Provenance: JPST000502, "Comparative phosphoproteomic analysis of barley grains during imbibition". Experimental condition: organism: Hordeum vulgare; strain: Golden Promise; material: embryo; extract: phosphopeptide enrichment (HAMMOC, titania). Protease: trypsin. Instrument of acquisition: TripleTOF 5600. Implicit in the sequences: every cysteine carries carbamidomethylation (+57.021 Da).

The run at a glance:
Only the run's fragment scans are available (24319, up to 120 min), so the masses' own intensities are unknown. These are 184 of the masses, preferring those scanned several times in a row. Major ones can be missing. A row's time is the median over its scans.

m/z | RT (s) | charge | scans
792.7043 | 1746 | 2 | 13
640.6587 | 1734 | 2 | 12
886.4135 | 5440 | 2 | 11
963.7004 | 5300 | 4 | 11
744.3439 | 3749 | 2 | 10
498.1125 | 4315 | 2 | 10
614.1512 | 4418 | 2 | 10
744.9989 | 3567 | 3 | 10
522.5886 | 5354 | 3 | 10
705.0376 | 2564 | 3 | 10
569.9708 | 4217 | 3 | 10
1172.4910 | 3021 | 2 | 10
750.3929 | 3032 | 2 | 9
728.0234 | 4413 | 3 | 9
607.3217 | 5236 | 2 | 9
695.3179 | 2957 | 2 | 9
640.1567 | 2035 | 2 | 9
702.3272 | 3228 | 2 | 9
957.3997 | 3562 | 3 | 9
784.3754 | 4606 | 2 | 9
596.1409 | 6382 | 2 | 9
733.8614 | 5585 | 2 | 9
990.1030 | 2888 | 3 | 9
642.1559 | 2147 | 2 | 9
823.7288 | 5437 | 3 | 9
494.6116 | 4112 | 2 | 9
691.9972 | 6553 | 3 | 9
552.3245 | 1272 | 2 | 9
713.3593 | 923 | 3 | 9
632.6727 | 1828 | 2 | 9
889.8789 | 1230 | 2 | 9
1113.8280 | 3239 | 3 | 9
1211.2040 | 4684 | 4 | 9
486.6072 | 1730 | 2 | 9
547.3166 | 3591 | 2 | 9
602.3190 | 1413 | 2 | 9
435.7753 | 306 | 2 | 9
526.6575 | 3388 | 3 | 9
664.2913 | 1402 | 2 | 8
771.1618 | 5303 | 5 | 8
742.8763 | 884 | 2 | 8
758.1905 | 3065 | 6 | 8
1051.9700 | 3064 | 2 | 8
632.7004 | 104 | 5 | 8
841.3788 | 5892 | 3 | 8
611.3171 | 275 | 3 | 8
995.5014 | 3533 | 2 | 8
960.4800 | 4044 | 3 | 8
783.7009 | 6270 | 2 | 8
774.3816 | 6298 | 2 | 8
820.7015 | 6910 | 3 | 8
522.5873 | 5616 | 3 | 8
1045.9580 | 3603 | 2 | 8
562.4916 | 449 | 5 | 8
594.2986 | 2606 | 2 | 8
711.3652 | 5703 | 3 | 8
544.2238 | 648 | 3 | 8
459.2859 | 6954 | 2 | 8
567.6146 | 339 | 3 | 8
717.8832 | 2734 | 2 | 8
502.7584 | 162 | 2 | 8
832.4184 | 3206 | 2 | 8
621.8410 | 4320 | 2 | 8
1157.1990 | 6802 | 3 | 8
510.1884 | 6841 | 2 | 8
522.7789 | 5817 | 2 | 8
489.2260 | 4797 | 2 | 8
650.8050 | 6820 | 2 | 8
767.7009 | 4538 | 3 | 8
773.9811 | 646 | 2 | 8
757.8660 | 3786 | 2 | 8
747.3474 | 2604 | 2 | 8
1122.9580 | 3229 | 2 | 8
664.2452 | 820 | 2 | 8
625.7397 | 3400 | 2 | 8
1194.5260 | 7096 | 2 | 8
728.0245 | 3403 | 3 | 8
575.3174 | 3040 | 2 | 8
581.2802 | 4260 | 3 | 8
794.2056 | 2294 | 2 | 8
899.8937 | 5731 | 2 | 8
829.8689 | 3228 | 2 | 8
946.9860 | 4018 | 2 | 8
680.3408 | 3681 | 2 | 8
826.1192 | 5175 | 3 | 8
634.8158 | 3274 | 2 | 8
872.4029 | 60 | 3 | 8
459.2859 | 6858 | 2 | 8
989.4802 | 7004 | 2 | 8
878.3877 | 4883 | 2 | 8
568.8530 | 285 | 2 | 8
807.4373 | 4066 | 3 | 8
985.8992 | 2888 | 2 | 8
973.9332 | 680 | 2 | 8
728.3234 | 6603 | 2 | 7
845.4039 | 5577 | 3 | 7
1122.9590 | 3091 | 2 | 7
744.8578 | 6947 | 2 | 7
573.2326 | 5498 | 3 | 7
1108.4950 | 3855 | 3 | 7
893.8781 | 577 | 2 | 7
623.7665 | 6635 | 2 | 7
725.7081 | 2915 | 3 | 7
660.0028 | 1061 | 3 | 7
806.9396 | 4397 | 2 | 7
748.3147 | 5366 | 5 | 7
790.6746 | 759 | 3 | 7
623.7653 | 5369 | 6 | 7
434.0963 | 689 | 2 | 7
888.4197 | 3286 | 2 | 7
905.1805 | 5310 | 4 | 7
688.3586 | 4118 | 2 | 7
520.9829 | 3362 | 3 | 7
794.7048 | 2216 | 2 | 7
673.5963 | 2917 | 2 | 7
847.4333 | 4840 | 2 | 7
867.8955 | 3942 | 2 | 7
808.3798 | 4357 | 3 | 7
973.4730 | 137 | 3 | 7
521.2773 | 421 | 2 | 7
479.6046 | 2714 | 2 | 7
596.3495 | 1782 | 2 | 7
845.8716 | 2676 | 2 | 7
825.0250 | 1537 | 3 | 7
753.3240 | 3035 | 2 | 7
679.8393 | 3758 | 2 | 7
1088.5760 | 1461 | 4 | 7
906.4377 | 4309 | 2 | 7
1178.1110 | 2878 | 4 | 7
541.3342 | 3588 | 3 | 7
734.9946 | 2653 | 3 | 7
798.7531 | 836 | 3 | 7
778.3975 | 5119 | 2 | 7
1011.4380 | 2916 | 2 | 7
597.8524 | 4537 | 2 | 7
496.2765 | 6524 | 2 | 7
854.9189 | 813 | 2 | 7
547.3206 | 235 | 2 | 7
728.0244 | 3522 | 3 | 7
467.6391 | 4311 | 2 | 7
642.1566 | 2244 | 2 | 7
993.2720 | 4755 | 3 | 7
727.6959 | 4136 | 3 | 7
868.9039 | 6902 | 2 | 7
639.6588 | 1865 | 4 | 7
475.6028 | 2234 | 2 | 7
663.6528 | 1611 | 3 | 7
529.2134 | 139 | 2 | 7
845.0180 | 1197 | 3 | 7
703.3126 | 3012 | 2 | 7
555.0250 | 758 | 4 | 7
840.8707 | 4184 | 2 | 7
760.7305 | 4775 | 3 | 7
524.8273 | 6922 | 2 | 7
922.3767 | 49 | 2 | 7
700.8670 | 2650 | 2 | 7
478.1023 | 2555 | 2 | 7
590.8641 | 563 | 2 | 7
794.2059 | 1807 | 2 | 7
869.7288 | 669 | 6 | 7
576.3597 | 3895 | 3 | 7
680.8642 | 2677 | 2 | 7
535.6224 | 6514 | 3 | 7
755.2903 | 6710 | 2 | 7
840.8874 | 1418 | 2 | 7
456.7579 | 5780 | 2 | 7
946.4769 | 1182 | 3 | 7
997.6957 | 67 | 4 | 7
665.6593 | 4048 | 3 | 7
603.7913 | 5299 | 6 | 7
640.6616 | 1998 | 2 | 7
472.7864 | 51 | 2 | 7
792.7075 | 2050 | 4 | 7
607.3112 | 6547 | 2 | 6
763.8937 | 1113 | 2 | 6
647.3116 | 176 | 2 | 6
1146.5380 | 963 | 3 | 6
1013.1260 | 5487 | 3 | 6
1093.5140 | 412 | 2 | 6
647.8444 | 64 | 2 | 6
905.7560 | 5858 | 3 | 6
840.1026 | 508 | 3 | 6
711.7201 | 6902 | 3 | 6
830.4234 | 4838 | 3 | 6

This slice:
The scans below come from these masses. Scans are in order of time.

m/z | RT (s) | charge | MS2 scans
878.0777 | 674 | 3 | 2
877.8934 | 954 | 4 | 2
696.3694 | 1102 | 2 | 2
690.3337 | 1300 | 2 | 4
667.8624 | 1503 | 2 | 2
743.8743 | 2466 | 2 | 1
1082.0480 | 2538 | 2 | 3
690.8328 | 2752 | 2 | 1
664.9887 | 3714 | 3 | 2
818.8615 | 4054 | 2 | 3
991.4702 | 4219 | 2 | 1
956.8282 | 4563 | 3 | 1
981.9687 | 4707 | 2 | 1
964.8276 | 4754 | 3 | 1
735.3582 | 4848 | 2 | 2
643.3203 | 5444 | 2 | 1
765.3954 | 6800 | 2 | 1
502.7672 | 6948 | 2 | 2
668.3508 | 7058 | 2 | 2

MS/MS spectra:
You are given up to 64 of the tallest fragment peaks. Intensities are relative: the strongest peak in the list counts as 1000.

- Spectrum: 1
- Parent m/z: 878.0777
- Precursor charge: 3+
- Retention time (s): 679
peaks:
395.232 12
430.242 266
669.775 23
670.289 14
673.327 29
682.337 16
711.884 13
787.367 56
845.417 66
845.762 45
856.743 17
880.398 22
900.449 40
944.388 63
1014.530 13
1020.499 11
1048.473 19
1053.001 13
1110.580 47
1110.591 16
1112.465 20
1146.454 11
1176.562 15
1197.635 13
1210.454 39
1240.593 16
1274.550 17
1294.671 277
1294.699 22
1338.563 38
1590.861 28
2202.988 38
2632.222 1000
Peptide: M[Oxidation]DNLDRNS[Phospho]PAKPSPILNGADPASR (high)
Annotated peaks: y4 (430.242) | y7 (673.327) | y8 (787.367) | y9 (900.449) | y11 (1110.591) | y12 (1197.635) | y13 (1294.671) | y14(2+) (711.884) | y16 (1590.861) | b10 (1210.454) | b11 (1338.563) | b11(2+) (669.775) | b20 (2202.988) | y22-H2O(2+) (1176.562) | b8-H3PO4 (944.388) | b10-H3PO4 (1112.465) | b10-CH4SO (1146.454) | b11-H3PO4 (1240.593) | b11-CH4SO (1274.550) | b20-H3PO4(2+) (1053.001) | precursor-H3PO4(3+) (845.417) | precursor-CH4SO(3+) (856.743) | precursor (2632.222) | internal PSPI (395.232)

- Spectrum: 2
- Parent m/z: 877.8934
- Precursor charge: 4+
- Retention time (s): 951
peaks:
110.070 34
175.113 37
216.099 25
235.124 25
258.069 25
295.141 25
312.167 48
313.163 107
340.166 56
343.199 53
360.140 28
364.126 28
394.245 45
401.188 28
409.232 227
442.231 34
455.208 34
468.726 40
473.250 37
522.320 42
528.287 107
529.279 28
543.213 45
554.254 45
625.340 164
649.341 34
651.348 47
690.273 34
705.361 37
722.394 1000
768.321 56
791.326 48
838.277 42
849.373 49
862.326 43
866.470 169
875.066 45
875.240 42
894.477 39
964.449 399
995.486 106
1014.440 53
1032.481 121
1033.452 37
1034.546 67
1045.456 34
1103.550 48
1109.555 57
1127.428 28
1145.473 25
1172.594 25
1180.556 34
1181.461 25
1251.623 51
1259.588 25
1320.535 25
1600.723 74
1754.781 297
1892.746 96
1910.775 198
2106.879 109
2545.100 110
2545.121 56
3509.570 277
Peptide: ASNSLKS[Phospho]PVPAGNVDSM[Oxidation]TCSASAANTGDAEIPHR (low); alternatively ASNS[Phospho]LKSPVPAGNVDSM[Oxidation]TCSASAANTGDAEIPHR (very low); alternatively AS[Phospho]NSLKSPVPAGNVDSM[Oxidation]TCSASAANTGDAEIPHR (very low)
Annotated peaks for the first candidate: y3 (409.232) | y4 (522.320) | y5 (651.348) | y6 (722.394) | y9 (995.486) | y10 (1109.555) | y11 (1180.556) | y12 (1251.623) | y20 (2106.879) | y25 (2545.100) | b7 (768.321) | b9 (964.449) | y6-NH3 (705.361) | b9-H3PO4 (866.470) | b11-H3PO4 (1034.546) | precursor(2+) (1754.781) | internal NT (216.099) | internal S[Phospho]PV (364.126) | internal PAGNVD (554.254) | immonium H (110.070)

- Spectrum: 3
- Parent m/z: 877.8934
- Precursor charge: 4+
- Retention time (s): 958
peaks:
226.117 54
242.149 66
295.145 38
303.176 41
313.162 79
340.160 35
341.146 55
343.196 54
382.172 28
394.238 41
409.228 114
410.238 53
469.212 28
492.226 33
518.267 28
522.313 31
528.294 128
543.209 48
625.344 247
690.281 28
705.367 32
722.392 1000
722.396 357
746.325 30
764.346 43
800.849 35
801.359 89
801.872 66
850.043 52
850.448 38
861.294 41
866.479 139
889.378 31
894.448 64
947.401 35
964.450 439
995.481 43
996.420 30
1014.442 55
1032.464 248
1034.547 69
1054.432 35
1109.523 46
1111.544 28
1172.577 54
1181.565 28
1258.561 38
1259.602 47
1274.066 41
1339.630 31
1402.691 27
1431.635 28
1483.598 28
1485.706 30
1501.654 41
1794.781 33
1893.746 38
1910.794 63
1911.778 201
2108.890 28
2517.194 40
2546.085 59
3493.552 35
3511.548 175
Peptide: ASNSLKS[Phospho]PVPAGNVDSM[Oxidation]TCSASAANTGDAEIPHR (low); alternatively ASNS[Phospho]LKSPVPAGNVDSM[Oxidation]TCSASAANTGDAEIPHR (very low); alternatively AS[Phospho]NSLKSPVPAGNVDSM[Oxidation]TCSASAANTGDAEIPHR (very low)
Annotated peaks for the first candidate: y3 (409.228) | y4 (522.313) | y6 (722.396) | y8 (894.448) | y9 (995.481) | y10 (1109.523) | y19(2+) (996.420) | b9 (964.450) | b14 (1402.691) | y6-NH3 (705.367) | b9-H3PO4 (866.479) | b11-H3PO4 (1034.547) | b31-H3PO4(2+) (1501.654) | internal PAG (226.117) | internal PAGN (340.160)

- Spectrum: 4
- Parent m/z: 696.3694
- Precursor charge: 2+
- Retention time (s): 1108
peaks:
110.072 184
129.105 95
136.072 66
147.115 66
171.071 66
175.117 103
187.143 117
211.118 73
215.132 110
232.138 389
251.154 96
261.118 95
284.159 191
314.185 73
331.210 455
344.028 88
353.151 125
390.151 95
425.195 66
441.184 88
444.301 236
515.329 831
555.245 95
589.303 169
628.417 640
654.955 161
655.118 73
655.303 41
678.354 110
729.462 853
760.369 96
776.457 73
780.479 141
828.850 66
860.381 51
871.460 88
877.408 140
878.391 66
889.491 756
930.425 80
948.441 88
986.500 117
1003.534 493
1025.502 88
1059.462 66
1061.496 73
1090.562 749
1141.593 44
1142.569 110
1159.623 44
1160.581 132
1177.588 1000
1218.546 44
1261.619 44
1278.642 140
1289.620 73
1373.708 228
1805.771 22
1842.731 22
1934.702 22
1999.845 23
Peptide: LTSSNCTIAIVGR (very high)
Annotated peaks: y1 (175.117) | y2 (232.138) | y3 (331.210) | y5 (515.329) | y6 (628.417) | y7 (729.462) | y8 (889.491) | y9 (1003.534) | y10 (1090.562) | y11 (1177.588) | y11(2+) (589.303) | y12 (1278.642) | b8 (877.408) | b9 (948.441) | b11 (1160.581) | y3-NH3 (314.185) | y9-NH3 (986.500) | y12-NH3 (1261.619) | b3-H2O (284.159) | b8-NH3 (860.381) | b9-H2O (930.425) | b11-H2O (1142.569) | a2 (187.143)

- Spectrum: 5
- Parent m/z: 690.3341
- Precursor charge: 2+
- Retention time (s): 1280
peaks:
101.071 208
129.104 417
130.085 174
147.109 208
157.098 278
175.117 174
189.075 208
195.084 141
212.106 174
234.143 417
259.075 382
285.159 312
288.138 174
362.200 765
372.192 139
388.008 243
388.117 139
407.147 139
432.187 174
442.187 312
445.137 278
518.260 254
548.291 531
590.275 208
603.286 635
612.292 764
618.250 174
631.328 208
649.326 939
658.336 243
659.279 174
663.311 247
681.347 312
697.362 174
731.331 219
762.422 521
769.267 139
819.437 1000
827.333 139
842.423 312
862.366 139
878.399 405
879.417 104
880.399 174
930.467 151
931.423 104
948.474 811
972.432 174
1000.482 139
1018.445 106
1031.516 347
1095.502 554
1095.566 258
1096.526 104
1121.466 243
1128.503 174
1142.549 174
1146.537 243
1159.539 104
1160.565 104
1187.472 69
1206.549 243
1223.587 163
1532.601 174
Peptide: GVQM[Oxidation]EGLTWGASK (very high)
Annotated peaks: y2 (234.143) | y4 (362.200) | y5 (548.291) | y6 (649.326) | y7 (762.422) | y8 (819.437) | y9 (948.474) | y10 (1095.502) | y11 (1223.587) | y11(2+) (612.292) | b2 (157.098) | b3 (285.159) | b4 (432.187) | b6 (618.250) | b7 (731.331) | b11 (1146.537) | y1-NH3 (130.085) | y6-H2O (631.328) | y9-H2O (930.467) | y10-CH4SO (1031.516) | y11-NH3 (1206.549) | y11-H2O(2+) (603.286) | b11-H2O (1128.503) | a2 (129.104) | precursor-CH4SO(2+) (658.336) | immonium Q (101.071)

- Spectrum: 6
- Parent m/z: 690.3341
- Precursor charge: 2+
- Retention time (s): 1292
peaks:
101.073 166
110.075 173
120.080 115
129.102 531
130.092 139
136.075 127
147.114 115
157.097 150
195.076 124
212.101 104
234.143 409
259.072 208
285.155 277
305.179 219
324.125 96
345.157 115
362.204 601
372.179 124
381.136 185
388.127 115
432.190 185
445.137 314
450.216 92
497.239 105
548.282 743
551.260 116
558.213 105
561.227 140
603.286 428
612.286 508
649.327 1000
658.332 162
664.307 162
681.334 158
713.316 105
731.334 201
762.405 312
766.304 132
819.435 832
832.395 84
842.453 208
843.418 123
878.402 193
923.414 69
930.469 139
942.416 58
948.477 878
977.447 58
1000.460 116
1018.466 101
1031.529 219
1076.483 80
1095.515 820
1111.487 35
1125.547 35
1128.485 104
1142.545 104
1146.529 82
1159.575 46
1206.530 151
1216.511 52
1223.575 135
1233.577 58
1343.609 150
The same precursor as scan 5 and at about the same time. The peaks in common include scan 5's y5, y6, y7, y8, y9, y10, y11 and y11(2+).
Peptide: GVQM[Oxidation]EGLTWGASK (very high)
Annotated peaks: y1 (147.114) | y2 (234.143) | y3 (305.179) | y4 (362.204) | y5 (548.282) | y6 (649.327) | y7 (762.405) | y8 (819.435) | y9 (948.477) | y10 (1095.515) | y11 (1223.575) | y11(2+) (612.286) | b2 (157.097) | b3 (285.155) | b4 (432.190) | b5 (561.227) | b7 (731.334) | b8 (832.395) | b9 (1018.466) | b11 (1146.529) | b12 (1233.577) | y9-H2O (930.469) | y11-CH4SO (1159.575) | y11-NH3 (1206.530) | y11-H2O(2+) (603.286) | b7-H2O (713.316) | b9-H2O (1000.460) | b12-NH3 (1216.511) | a2 (129.102) | precursor-CH4SO(2+) (658.332) | precursor-H2O(2+) (681.334) | internal TWG (345.157)

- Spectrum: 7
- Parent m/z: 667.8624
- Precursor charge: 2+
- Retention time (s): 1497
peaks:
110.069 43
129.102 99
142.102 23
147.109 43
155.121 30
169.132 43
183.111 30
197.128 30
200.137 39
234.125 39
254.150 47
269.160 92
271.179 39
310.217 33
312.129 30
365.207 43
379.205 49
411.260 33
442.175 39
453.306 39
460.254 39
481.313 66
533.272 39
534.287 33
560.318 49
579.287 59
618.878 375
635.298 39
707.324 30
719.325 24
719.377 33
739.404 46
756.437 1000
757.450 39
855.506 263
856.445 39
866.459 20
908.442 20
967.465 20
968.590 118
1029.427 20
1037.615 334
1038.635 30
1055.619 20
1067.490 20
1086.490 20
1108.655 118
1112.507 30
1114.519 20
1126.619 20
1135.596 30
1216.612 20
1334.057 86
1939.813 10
Peptide: KAS[Phospho]IVPVLTGNR (very high)
Annotated peaks: y5 (560.318) | y7 (756.437) | y8 (855.506) | y9 (968.590) | y10 (1135.596) | b2 (200.137) | b5 (579.287) | y7-NH3 (739.404) | y10-H3PO4 (1037.615) | y11-H3PO4 (1108.655) | b2-NH3 (183.111) | b3-H3PO4 (269.160) | b5-H3PO4 (481.313) | b7-H2O(2+) (379.205) | precursor-H3PO4(2+) (618.878) | internal VP-CO (169.132) | internal VP (197.128) | internal PVLT (411.260)

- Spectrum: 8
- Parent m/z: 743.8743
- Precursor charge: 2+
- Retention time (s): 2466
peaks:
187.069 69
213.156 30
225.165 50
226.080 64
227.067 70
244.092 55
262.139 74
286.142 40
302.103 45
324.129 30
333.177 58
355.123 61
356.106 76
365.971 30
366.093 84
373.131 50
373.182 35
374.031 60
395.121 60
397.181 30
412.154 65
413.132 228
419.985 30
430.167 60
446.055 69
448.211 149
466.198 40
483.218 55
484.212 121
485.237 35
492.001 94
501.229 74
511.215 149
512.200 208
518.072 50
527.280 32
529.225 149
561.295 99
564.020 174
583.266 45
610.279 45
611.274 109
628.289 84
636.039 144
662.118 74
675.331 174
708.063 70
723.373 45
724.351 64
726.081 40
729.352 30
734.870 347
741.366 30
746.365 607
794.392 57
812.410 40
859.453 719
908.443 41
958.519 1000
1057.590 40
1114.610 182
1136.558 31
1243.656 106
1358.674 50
Peptide: QDEGVVIANLDADK (very high)
Annotated peaks: y2 (262.139) | y3 (333.177) | y4 (448.211) | y5 (561.295) | y6 (675.331) | y7 (746.365) | y8 (859.453) | y9 (958.519) | y10 (1057.590) | y11 (1114.610) | y12 (1243.656) | y13 (1358.674) | b2 (244.092) | b3 (373.131) | b5 (529.225) | b6 (628.289) | b7 (741.366) | b8 (812.410) | y7-NH3 (729.352) | b2-H2O (226.080) | b2-NH3 (227.067) | b3-H2O (355.123) | b3-NH3 (356.106) | b4-NH3 (413.132) | b5-H2O (511.215) | b5-NH3 (512.200) | b6-H2O (610.279) | b6-NH3 (611.274) | b7-H2O (723.373) | b7-NH3 (724.351) | b8-H2O (794.392) | b9-H2O (908.443) | b11-H2O (1136.558) | a5 (501.229) | precursor-H2O(2+) (734.870)

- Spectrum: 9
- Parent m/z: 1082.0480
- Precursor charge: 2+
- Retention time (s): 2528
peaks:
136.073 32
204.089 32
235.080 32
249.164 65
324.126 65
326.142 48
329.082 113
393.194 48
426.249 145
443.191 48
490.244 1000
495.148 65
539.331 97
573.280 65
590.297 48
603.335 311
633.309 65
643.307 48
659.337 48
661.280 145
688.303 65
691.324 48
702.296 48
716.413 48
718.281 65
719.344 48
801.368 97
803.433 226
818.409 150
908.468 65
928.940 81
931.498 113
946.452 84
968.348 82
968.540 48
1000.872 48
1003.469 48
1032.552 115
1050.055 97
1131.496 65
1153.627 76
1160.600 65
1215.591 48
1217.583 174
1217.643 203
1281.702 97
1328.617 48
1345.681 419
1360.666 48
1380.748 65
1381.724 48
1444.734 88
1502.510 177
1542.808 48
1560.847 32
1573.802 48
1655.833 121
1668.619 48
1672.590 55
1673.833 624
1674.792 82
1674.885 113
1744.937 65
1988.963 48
Peptide: YIAAGNEVQGGATQSILPAM[Oxidation]R (very high)
Annotated peaks: y3 (393.194) | y4 (490.244) | y5 (603.335) | y6 (716.413) | y7 (803.433) | y8 (931.498) | y9 (1032.552) | y11 (1160.600) | y12 (1217.643) | y13 (1345.681) | y14 (1444.734) | y15 (1573.802) | y18(2+) (908.468) | b6 (590.297) | b7 (719.344) | b8 (818.409) | b9 (946.452) | b10 (1003.469) | b14 (1360.666) | b17 (1673.833) | b20 (1988.963) | y4-CH4SO (426.249) | y5-CH4SO (539.331) | y12-CH4SO (1153.627) | b7-NH3 (702.296) | b8-NH3 (801.368) | b17-H2O (1655.833) | a2 (249.164) | precursor-CH4SO(2+) (1050.055) | immonium Y (136.073)

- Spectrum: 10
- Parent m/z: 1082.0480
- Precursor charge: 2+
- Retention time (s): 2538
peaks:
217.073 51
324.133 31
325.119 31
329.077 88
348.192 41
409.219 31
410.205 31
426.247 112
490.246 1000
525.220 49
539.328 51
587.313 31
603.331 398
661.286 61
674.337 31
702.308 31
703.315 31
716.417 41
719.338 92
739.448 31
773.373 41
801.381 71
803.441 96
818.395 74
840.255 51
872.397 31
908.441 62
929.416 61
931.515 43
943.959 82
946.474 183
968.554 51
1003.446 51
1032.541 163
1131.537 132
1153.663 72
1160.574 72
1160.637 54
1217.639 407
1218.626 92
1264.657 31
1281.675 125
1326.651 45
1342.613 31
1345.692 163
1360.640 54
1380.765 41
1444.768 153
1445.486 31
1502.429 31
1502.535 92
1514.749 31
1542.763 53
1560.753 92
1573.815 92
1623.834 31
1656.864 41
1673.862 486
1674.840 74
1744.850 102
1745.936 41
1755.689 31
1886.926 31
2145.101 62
Same precursor as scan 9 and at about the same time. Shared peaks include scan 9's y5, y6, y7, y8, y9, y12, y13 and y15.
Peptide: YIAAGNEVQGGATQSILPAM[Oxidation]R (very high)
Annotated peaks: y4 (490.246) | y5 (603.331) | y6 (716.417) | y7 (803.441) | y8 (931.515) | y9 (1032.541) | y12 (1217.639) | y13 (1345.692) | y14 (1444.768) | y15 (1573.815) | y17 (1744.850) | y18(2+) (908.441) | y19 (1886.926) | y19(2+) (943.959) | b3 (348.192) | b7 (719.338) | b8 (818.395) | b9 (946.474) | b12 (1131.537) | b14 (1360.640) | b16 (1560.753) | b17 (1673.862) | y4-CH4SO (426.247) | y5-CH4SO (539.328) | y7-CH4SO (739.448) | y9-CH4SO (968.554) | y14-CH4SO (1380.765) | b7-NH3 (702.308) | b8-NH3 (801.381) | b14-H2O (1342.613) | b16-H2O (1542.763)

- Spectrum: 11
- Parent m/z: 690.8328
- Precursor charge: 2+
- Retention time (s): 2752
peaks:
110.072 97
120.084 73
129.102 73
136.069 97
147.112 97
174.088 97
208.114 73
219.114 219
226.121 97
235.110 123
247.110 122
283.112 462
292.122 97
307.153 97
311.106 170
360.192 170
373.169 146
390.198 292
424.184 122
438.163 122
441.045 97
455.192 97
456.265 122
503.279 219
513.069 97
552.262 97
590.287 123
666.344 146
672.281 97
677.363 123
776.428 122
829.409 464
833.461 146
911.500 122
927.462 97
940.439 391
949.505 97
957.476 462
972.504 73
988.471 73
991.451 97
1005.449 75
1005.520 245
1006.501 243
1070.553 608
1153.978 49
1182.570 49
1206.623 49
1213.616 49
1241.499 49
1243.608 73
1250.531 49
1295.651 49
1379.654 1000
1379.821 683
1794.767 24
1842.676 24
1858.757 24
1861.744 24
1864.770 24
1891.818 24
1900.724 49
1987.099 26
Peptide: M[Oxidation]YLQYYINEK (high)
Annotated peaks: y1 (147.112) | y3 (390.198) | y4 (503.279) | y5 (666.344) | y6 (829.409) | y7 (957.476) | y8 (1070.553) | b2 (311.106) | b3 (424.184) | b7 (991.451) | y1-H2O (129.102) | y3-NH3 (373.169) | y7-NH3 (940.439) | b3-CH4SO (360.192) | b7-CH4SO (927.462) | a2 (283.112) | internal QYY (455.192)

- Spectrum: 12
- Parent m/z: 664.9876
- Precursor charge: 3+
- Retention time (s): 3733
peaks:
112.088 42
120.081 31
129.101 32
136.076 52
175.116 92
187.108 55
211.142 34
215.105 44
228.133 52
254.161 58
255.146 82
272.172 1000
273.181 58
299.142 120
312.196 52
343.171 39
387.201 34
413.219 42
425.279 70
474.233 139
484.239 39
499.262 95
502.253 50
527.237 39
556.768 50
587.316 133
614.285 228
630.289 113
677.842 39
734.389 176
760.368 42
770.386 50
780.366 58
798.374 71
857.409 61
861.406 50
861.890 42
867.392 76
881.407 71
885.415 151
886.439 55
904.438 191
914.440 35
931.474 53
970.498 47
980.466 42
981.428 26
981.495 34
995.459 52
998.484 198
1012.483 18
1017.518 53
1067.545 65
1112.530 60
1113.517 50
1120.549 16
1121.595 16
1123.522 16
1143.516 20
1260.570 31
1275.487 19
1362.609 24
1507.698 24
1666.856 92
Peptide: DVQRDPSSLNM[Oxidation]FLSDPR (very high)
Annotated peaks: y1 (175.116) | y2 (272.172) | y3 (387.201) | y4 (474.233) | y5 (587.316) | y6 (734.389) | y7 (881.407) | y8 (995.459) | b2 (215.105) | b4 (499.262) | b5 (614.285) | b7 (798.374) | b8 (885.415) | b9 (998.484) | b10 (1112.530) | b10(2+) (556.768) | b11(2+) (630.289) | b13(2+) (760.368) | b15(2+) (861.406) | y2-H2O (254.161) | y2-NH3 (255.146) | y12-NH3 (1362.609) | b7-H2O (780.366) | b8-H2O (867.392) | b9-H2O (980.466) | a2 (187.108) | a8 (857.409) | a9 (970.498) | internal VQ (228.133) | immonium R-NH3 (112.088) | immonium F (120.081)

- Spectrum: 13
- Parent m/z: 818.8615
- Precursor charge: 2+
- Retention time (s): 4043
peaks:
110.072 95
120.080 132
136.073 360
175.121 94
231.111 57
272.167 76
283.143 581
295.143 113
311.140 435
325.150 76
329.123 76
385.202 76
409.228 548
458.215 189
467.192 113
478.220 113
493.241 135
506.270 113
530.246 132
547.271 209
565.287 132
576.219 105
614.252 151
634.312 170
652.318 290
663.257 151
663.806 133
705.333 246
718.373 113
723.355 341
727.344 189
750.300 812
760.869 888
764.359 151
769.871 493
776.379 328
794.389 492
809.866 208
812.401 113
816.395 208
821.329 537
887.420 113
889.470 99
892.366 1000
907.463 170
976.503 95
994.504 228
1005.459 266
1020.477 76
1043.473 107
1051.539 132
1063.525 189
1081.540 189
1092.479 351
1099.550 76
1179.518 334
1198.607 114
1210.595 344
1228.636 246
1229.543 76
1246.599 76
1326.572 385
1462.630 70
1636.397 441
Peptide: YFFSSLAASSS[Phospho]PHR (high)
Annotated peaks: y1 (175.121) | y3 (409.228) | y4 (576.219) | y5 (663.257) | y6 (750.300) | y7 (821.329) | y8 (892.366) | y9 (1005.459) | y10 (1092.479) | y11 (1179.518) | y12 (1326.572) | y12(2+) (663.806) | b2 (311.140) | b3 (458.215) | b7 (816.395) | b8 (887.420) | b13 (1462.630) | y5-H3PO4 (565.287) | y6-H3PO4 (652.318) | y7-H3PO4 (723.355) | y8-H3PO4 (794.389) | y9-H3PO4 (907.463) | y10-H3PO4 (994.504) | y11-H3PO4 (1081.540) | b5-H2O (614.252) | b6-H2O (727.344) | b10-H2O (1043.473) | a2 (283.143) | precursor-H3PO4(2+) (769.871) | precursor-H2O(2+) (809.866) | internal FF (295.143) | immonium H (110.072) | immonium F (120.080) | immonium Y (136.073)

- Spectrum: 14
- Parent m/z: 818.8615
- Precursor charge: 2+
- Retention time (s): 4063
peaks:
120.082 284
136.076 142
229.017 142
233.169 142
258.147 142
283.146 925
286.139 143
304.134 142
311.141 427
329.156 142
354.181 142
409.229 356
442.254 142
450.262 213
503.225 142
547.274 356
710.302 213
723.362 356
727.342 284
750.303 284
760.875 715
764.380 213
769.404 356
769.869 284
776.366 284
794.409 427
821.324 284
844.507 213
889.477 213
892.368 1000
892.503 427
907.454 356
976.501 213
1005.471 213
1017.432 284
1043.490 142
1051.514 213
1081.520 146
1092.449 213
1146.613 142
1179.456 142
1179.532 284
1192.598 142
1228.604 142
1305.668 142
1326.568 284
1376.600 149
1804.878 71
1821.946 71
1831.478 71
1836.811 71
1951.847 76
Same precursor as scan 13 and at about the same time. Shared peaks include that scan's b2, y3, y6, y7, y8, y9, y11 and y12.
Peptide: YFFSSLAASSS[Phospho]PHR (high); alternatively YFFSSLAASS[Phospho]SPHR (very low); alternatively YFFSSLAAS[Phospho]SSPHR (very low)
Annotated peaks for the first candidate: y3 (409.229) | y6 (750.303) | y7 (821.324) | y8 (892.368) | y9 (1005.471) | y9(2+) (503.225) | y11 (1179.532) | y12 (1326.568) | b2 (311.141) | y7-H3PO4 (723.362) | y11-H3PO4 (1081.520) | y12-H3PO4 (1228.604) | b6-H2O (727.342) | b10-H2O (1043.490) | a2 (283.146) | precursor-H3PO4(2+) (769.869) | immonium F (120.082) | immonium Y (136.076)

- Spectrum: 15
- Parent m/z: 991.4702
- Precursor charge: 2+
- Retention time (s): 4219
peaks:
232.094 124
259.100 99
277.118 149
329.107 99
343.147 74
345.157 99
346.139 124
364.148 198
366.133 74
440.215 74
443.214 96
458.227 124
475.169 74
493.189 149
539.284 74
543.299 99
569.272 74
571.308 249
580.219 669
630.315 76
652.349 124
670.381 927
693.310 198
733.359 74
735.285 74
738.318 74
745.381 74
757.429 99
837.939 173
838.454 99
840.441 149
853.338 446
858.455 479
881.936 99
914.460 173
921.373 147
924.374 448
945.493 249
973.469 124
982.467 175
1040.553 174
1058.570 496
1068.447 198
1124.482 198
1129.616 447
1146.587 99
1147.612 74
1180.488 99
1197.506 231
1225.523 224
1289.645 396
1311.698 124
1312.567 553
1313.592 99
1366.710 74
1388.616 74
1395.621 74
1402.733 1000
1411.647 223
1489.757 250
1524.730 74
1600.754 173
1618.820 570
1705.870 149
Peptide: KAEELVSTSLACLSESGSN (very high)
Annotated peaks: y3 (277.118) | y4 (364.148) | y5 (493.189) | y6 (580.219) | y7 (693.310) | y8 (853.338) | y9 (924.374) | y11 (1124.482) | y12 (1225.523) | y13 (1312.567) | y14 (1411.647) | y15 (1524.730) | b4 (458.227) | b5 (571.308) | b6 (670.381) | b8 (858.455) | b9 (945.493) | b10 (1058.570) | b11 (1129.616) | b12 (1289.645) | b13 (1402.733) | b14 (1489.757) | b14(2+) (745.381) | b15 (1618.820) | b17(2+) (881.936) | y3-H2O (259.100) | y4-H2O (346.139) | y5-H2O (475.169) | b4-H2O (440.215) | b8-H2O (840.441) | b10-H2O (1040.553) | precursor-H2O(2+) (982.467) | internal SGS (232.094) | internal AEEL (443.214)

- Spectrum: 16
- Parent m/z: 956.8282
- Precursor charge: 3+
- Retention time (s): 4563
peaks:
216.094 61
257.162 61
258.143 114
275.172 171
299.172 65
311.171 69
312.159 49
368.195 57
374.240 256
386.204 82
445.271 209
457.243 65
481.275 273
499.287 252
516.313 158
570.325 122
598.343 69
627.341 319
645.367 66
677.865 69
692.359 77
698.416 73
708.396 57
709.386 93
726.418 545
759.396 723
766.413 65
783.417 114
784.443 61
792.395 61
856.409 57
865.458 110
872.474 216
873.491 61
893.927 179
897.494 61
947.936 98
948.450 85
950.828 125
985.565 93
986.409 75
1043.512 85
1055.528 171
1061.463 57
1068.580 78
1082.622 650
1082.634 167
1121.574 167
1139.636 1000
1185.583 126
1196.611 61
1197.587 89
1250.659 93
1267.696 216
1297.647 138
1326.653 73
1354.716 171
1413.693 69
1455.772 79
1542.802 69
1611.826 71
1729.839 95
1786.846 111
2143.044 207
Peptide: AVQSLQVGNGLEESTSQGPLINEAAVQK isolated at M+1 (high)
Annotated peaks: y2 (275.172) | y3 (374.240) | y4 (445.271) | y5 (516.313) | y6 (645.367) | y7 (759.396) | y8 (872.474) | y9 (985.565) | y10 (1082.622) | y11 (1139.636) | y11(2+) (570.325) | y12 (1267.696) | y13 (1354.716) | y13(2+) (677.865) | y14 (1455.772) | y15 (1542.802) | b3 (299.172) | b4 (386.204) | b5 (499.287) | b6 (627.341) | b7 (726.418) | b9 (897.494) | b12 (1196.611) | y2-H2O (257.162) | y2-NH3 (258.143) | y12-NH3 (1250.659) | b4-H2O (368.195) | b5-H2O (481.275) | b7-H2O (708.396) | b7-NH3 (709.386) | b8-NH3 (766.413) | a7 (698.416) | precursor-NH3(3+) (950.828) | internal QSLQ (457.243)

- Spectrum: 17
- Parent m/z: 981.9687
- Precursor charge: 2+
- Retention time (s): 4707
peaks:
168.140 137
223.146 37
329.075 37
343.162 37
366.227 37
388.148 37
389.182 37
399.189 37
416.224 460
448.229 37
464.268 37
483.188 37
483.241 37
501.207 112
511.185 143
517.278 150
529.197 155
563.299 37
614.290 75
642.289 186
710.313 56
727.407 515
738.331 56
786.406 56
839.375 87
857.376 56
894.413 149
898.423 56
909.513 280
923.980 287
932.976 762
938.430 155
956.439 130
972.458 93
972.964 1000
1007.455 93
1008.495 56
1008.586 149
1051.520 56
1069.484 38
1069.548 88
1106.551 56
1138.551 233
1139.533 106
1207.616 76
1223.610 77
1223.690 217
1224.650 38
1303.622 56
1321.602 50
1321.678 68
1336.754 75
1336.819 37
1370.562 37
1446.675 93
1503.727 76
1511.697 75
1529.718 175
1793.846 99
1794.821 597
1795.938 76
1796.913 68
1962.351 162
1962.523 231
Peptide: EFDHINTVLS[Phospho]PITPGSR (very high)
Annotated peaks: y4 (416.224) | y5 (517.278) | y7 (727.407) | y8 (894.413) | y10 (1106.551) | y11 (1207.616) | y14(2+) (786.406) | b4 (529.197) | b5 (642.289) | b7 (857.376) | b8 (956.439) | b9 (1069.548) | b12 (1446.675) | y9-H3PO4 (909.513) | y10-H3PO4 (1008.586) | y12-H3PO4 (1223.690) | y12-H2O (1303.622) | y13-H3PO4 (1336.754) | b4-H2O (511.185) | b6-H2O (738.331) | b7-H2O (839.375) | b8-H2O (938.430) | b9-H2O (1051.520) | b10-H3PO4 (1138.551) | b13-H2O (1529.718) | a4 (501.207) | a5 (614.290) | precursor-H3PO4(2+) (932.976) | precursor-H2O(2+) (972.964) | internal TPGS (343.162)

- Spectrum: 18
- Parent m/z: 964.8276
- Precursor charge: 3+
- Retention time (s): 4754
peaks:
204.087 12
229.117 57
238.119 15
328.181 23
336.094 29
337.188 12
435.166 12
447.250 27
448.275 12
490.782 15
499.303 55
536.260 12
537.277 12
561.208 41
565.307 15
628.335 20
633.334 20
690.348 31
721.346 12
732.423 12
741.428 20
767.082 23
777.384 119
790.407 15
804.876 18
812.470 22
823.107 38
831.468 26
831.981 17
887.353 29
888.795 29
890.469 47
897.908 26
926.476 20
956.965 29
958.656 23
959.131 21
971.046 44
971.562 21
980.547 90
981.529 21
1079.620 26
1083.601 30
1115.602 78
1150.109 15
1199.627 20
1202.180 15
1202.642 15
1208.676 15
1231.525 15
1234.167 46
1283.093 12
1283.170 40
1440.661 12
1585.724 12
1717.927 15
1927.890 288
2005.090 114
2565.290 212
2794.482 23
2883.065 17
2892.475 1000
Peptide: VEVPAS[Phospho]PQPVM[Oxidation]PTRVEVPAALEPVQR (very high)
Annotated peaks: y4 (499.303) | y5 (628.335) | y6 (741.428) | y7 (812.470) | y9 (980.547) | y9(2+) (490.782) | y10 (1079.620) | y11 (1208.676) | y13(2+) (732.423) | y15(2+) (831.468) | y18 (2005.090) | y20(2+) (1115.602) | y23 (2565.290) | y23(2+) (1283.170) | y24(3+) (888.795) | b2 (229.117) | b3 (328.181) | b11 (1231.525) | b14 (1585.724) | b17(2+) (956.965) | y20-CH4SO(2+) (1083.601) | y21-H3PO4(2+) (1150.109) | y23-H3PO4(2+) (1234.167) | b6-H3PO4 (565.307) | b8-H3PO4 (790.407) | precursor (2892.475) | internal PAS[Phospho] (336.094) | internal VPAS[Phospho] (435.166) | internal PAS[Phospho]PQ (561.208)

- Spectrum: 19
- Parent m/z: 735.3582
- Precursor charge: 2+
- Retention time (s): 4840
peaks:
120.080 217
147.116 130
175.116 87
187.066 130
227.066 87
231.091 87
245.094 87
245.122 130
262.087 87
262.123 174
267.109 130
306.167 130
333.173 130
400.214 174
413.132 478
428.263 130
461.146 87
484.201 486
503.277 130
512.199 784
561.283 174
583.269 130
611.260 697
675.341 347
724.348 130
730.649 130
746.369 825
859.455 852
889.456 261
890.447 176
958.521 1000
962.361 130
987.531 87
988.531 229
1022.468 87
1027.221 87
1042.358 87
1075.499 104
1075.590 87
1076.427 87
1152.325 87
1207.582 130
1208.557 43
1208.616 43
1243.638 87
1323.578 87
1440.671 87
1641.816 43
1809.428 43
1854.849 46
Against scan 8, this peptide measures about 17.03 Da lighter. The peaks in common include scan 8's y3, y5, y6, y7, y8, y9 and y12. Shifted by that mass: scan 8's b2 to 227.066, b5 to 512.199, b6 to 611.260, b7 to 724.348.
Peptide: [Gln->pyro-Glu]-QDEGVVIANLDADK (very high)
Annotated peaks: y3 (333.173) | y5 (561.283) | y6 (675.341) | y7 (746.369) | y8 (859.455) | y9 (958.521) | y12 (1243.638) | b2 (227.066) | b4 (413.132) | b5 (512.199) | b6 (611.260) | b7 (724.348) | b12 (1208.557) | a5 (484.201) | a6 (583.269)

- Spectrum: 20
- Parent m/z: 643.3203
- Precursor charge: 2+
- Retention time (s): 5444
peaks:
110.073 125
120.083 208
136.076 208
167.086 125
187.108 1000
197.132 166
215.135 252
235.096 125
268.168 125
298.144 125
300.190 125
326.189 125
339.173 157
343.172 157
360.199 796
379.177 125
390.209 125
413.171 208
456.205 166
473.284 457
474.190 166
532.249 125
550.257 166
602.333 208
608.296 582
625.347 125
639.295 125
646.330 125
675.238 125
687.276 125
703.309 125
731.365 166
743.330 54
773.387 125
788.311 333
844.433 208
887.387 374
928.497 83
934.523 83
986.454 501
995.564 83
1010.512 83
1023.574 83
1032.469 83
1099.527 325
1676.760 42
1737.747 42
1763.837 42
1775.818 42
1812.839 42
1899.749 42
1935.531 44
Peptide: DM[Oxidation]PEADIVVLPA (very high)
Annotated peaks: y2 (187.108) | y3 (300.190) | y10 (1023.574) | b6 (675.238) | b7 (788.311) | b8 (887.387) | b9 (986.454) | b10 (1099.527)

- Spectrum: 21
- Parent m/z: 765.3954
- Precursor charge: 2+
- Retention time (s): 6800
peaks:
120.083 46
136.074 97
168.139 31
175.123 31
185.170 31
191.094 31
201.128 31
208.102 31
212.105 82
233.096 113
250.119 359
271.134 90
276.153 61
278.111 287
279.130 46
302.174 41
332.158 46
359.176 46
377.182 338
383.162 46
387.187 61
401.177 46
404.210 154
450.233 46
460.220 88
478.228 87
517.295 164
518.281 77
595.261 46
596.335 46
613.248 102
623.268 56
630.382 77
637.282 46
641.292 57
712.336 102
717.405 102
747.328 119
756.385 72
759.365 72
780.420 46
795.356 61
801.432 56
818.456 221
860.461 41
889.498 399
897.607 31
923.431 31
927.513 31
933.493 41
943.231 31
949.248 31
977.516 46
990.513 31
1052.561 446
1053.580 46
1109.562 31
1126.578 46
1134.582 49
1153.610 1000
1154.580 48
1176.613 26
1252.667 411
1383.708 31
Peptide: NYVTYATSLLQEK (very high)
Annotated peaks: y2 (276.153) | y3 (404.210) | y4 (517.295) | y5 (630.382) | y6 (717.405) | y7 (818.456) | y8 (889.498) | y9 (1052.561) | y10 (1153.610) | y11 (1252.667) | b2 (278.111) | b3 (377.182) | b4 (478.228) | b5 (641.292) | b6 (712.336) | b10 (1126.578) | y3-NH3 (387.187) | y7-NH3 (801.432) | y9-NH3(2+) (518.281) | b3-H2O (359.176) | b4-H2O (460.220) | b7-H2O (795.356) | b10-NH3 (1109.562) | a2 (250.119) | a4 (450.233) | precursor-H2O(2+) (756.385) | immonium Y (136.074)

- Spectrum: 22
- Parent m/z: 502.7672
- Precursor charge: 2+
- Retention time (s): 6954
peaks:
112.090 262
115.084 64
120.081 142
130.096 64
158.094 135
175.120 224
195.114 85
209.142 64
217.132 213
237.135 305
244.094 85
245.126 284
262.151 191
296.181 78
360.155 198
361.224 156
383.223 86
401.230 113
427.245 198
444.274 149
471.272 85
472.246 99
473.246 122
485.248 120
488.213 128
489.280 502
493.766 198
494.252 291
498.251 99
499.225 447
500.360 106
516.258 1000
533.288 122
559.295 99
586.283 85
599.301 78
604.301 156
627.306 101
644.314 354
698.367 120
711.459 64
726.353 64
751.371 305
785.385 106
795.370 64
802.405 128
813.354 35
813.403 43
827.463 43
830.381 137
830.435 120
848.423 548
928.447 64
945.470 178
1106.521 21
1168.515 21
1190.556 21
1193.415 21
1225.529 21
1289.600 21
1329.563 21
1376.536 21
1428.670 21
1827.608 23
Peptide: RPFDQVSR (very high)
Annotated peaks: y1 (175.120) | y2 (262.151) | y3 (361.224) | y4 (489.280) | y5 (604.301) | y6 (751.371) | y7 (848.423) | b3 (401.230) | b4 (516.258) | b5 (644.314) | y1-NH3 (158.094) | y2-NH3 (245.126) | y4-H2O (471.272) | y4-NH3 (472.246) | y5-H2O (586.283) | b2-NH3 (237.135) | b3-H2O (383.223) | b4-H2O (498.251) | b4-NH3 (499.225) | b6-NH3 (726.353) | b7-NH3 (813.403) | precursor-H2O(2+) (493.766) | precursor-NH3(2+) (494.252) | internal DQ (244.094) | internal PFD (360.155) | internal PFDQ (488.213) | immonium F (120.081)

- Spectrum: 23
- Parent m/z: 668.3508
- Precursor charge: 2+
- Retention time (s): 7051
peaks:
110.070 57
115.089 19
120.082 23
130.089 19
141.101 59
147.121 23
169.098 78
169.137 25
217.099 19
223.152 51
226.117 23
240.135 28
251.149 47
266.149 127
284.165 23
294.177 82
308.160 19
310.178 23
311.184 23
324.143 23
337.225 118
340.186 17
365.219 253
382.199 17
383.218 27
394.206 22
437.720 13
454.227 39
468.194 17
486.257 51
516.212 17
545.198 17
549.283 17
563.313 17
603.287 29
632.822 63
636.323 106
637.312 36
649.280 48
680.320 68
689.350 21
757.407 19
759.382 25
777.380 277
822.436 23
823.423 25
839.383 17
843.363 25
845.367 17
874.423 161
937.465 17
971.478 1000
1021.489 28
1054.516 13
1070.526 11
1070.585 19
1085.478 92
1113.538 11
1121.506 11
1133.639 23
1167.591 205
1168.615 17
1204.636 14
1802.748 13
Peptide: APPVPPPPEGSYK (very high)
Annotated peaks: y2 (310.178) | y4 (454.227) | y6 (680.320) | y7 (777.380) | y8 (874.423) | y8(2+) (437.720) | y9 (971.478) | y11 (1167.591) | y12(2+) (632.822) | b2 (169.098) | b3 (266.149) | b4 (365.219) | y1-NH3 (130.089) | y7-H2O (759.382) | a2 (141.101) | internal PPV (294.177)

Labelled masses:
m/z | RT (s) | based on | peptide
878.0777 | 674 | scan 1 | M[Oxidation]DNLDRNS[Phospho]PAKPSPILNGADPASR
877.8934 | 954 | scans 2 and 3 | ASNSLKS[Phospho]PVPAGNVDSM[Oxidation]TCSASAANTGDAEIPHR (site uncertain)
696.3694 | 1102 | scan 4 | LTSSNCTIAIVGR
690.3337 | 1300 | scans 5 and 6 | GVQM[Oxidation]EGLTWGASK
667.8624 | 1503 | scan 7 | KAS[Phospho]IVPVLTGNR
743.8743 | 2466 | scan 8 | QDEGVVIANLDADK
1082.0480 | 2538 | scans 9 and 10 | YIAAGNEVQGGATQSILPAM[Oxidation]R
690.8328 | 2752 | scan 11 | M[Oxidation]YLQYYINEK
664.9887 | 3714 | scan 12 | DVQRDPSSLNM[Oxidation]FLSDPR
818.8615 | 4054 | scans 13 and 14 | YFFSSLAASSS[Phospho]PHR
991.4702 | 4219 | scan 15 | KAEELVSTSLACLSESGSN
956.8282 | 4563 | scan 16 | AVQSLQVGNGLEESTSQGPLINEAAVQK isolated at M+1
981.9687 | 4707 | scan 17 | EFDHINTVLS[Phospho]PITPGSR
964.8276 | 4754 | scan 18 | VEVPAS[Phospho]PQPVM[Oxidation]PTRVEVPAALEPVQR
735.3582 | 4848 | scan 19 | [Gln->pyro-Glu]-QDEGVVIANLDADK
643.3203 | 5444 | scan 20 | DM[Oxidation]PEADIVVLPA
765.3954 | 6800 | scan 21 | NYVTYATSLLQEK
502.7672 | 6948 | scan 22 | RPFDQVSR
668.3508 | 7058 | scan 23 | APPVPPPPEGSYK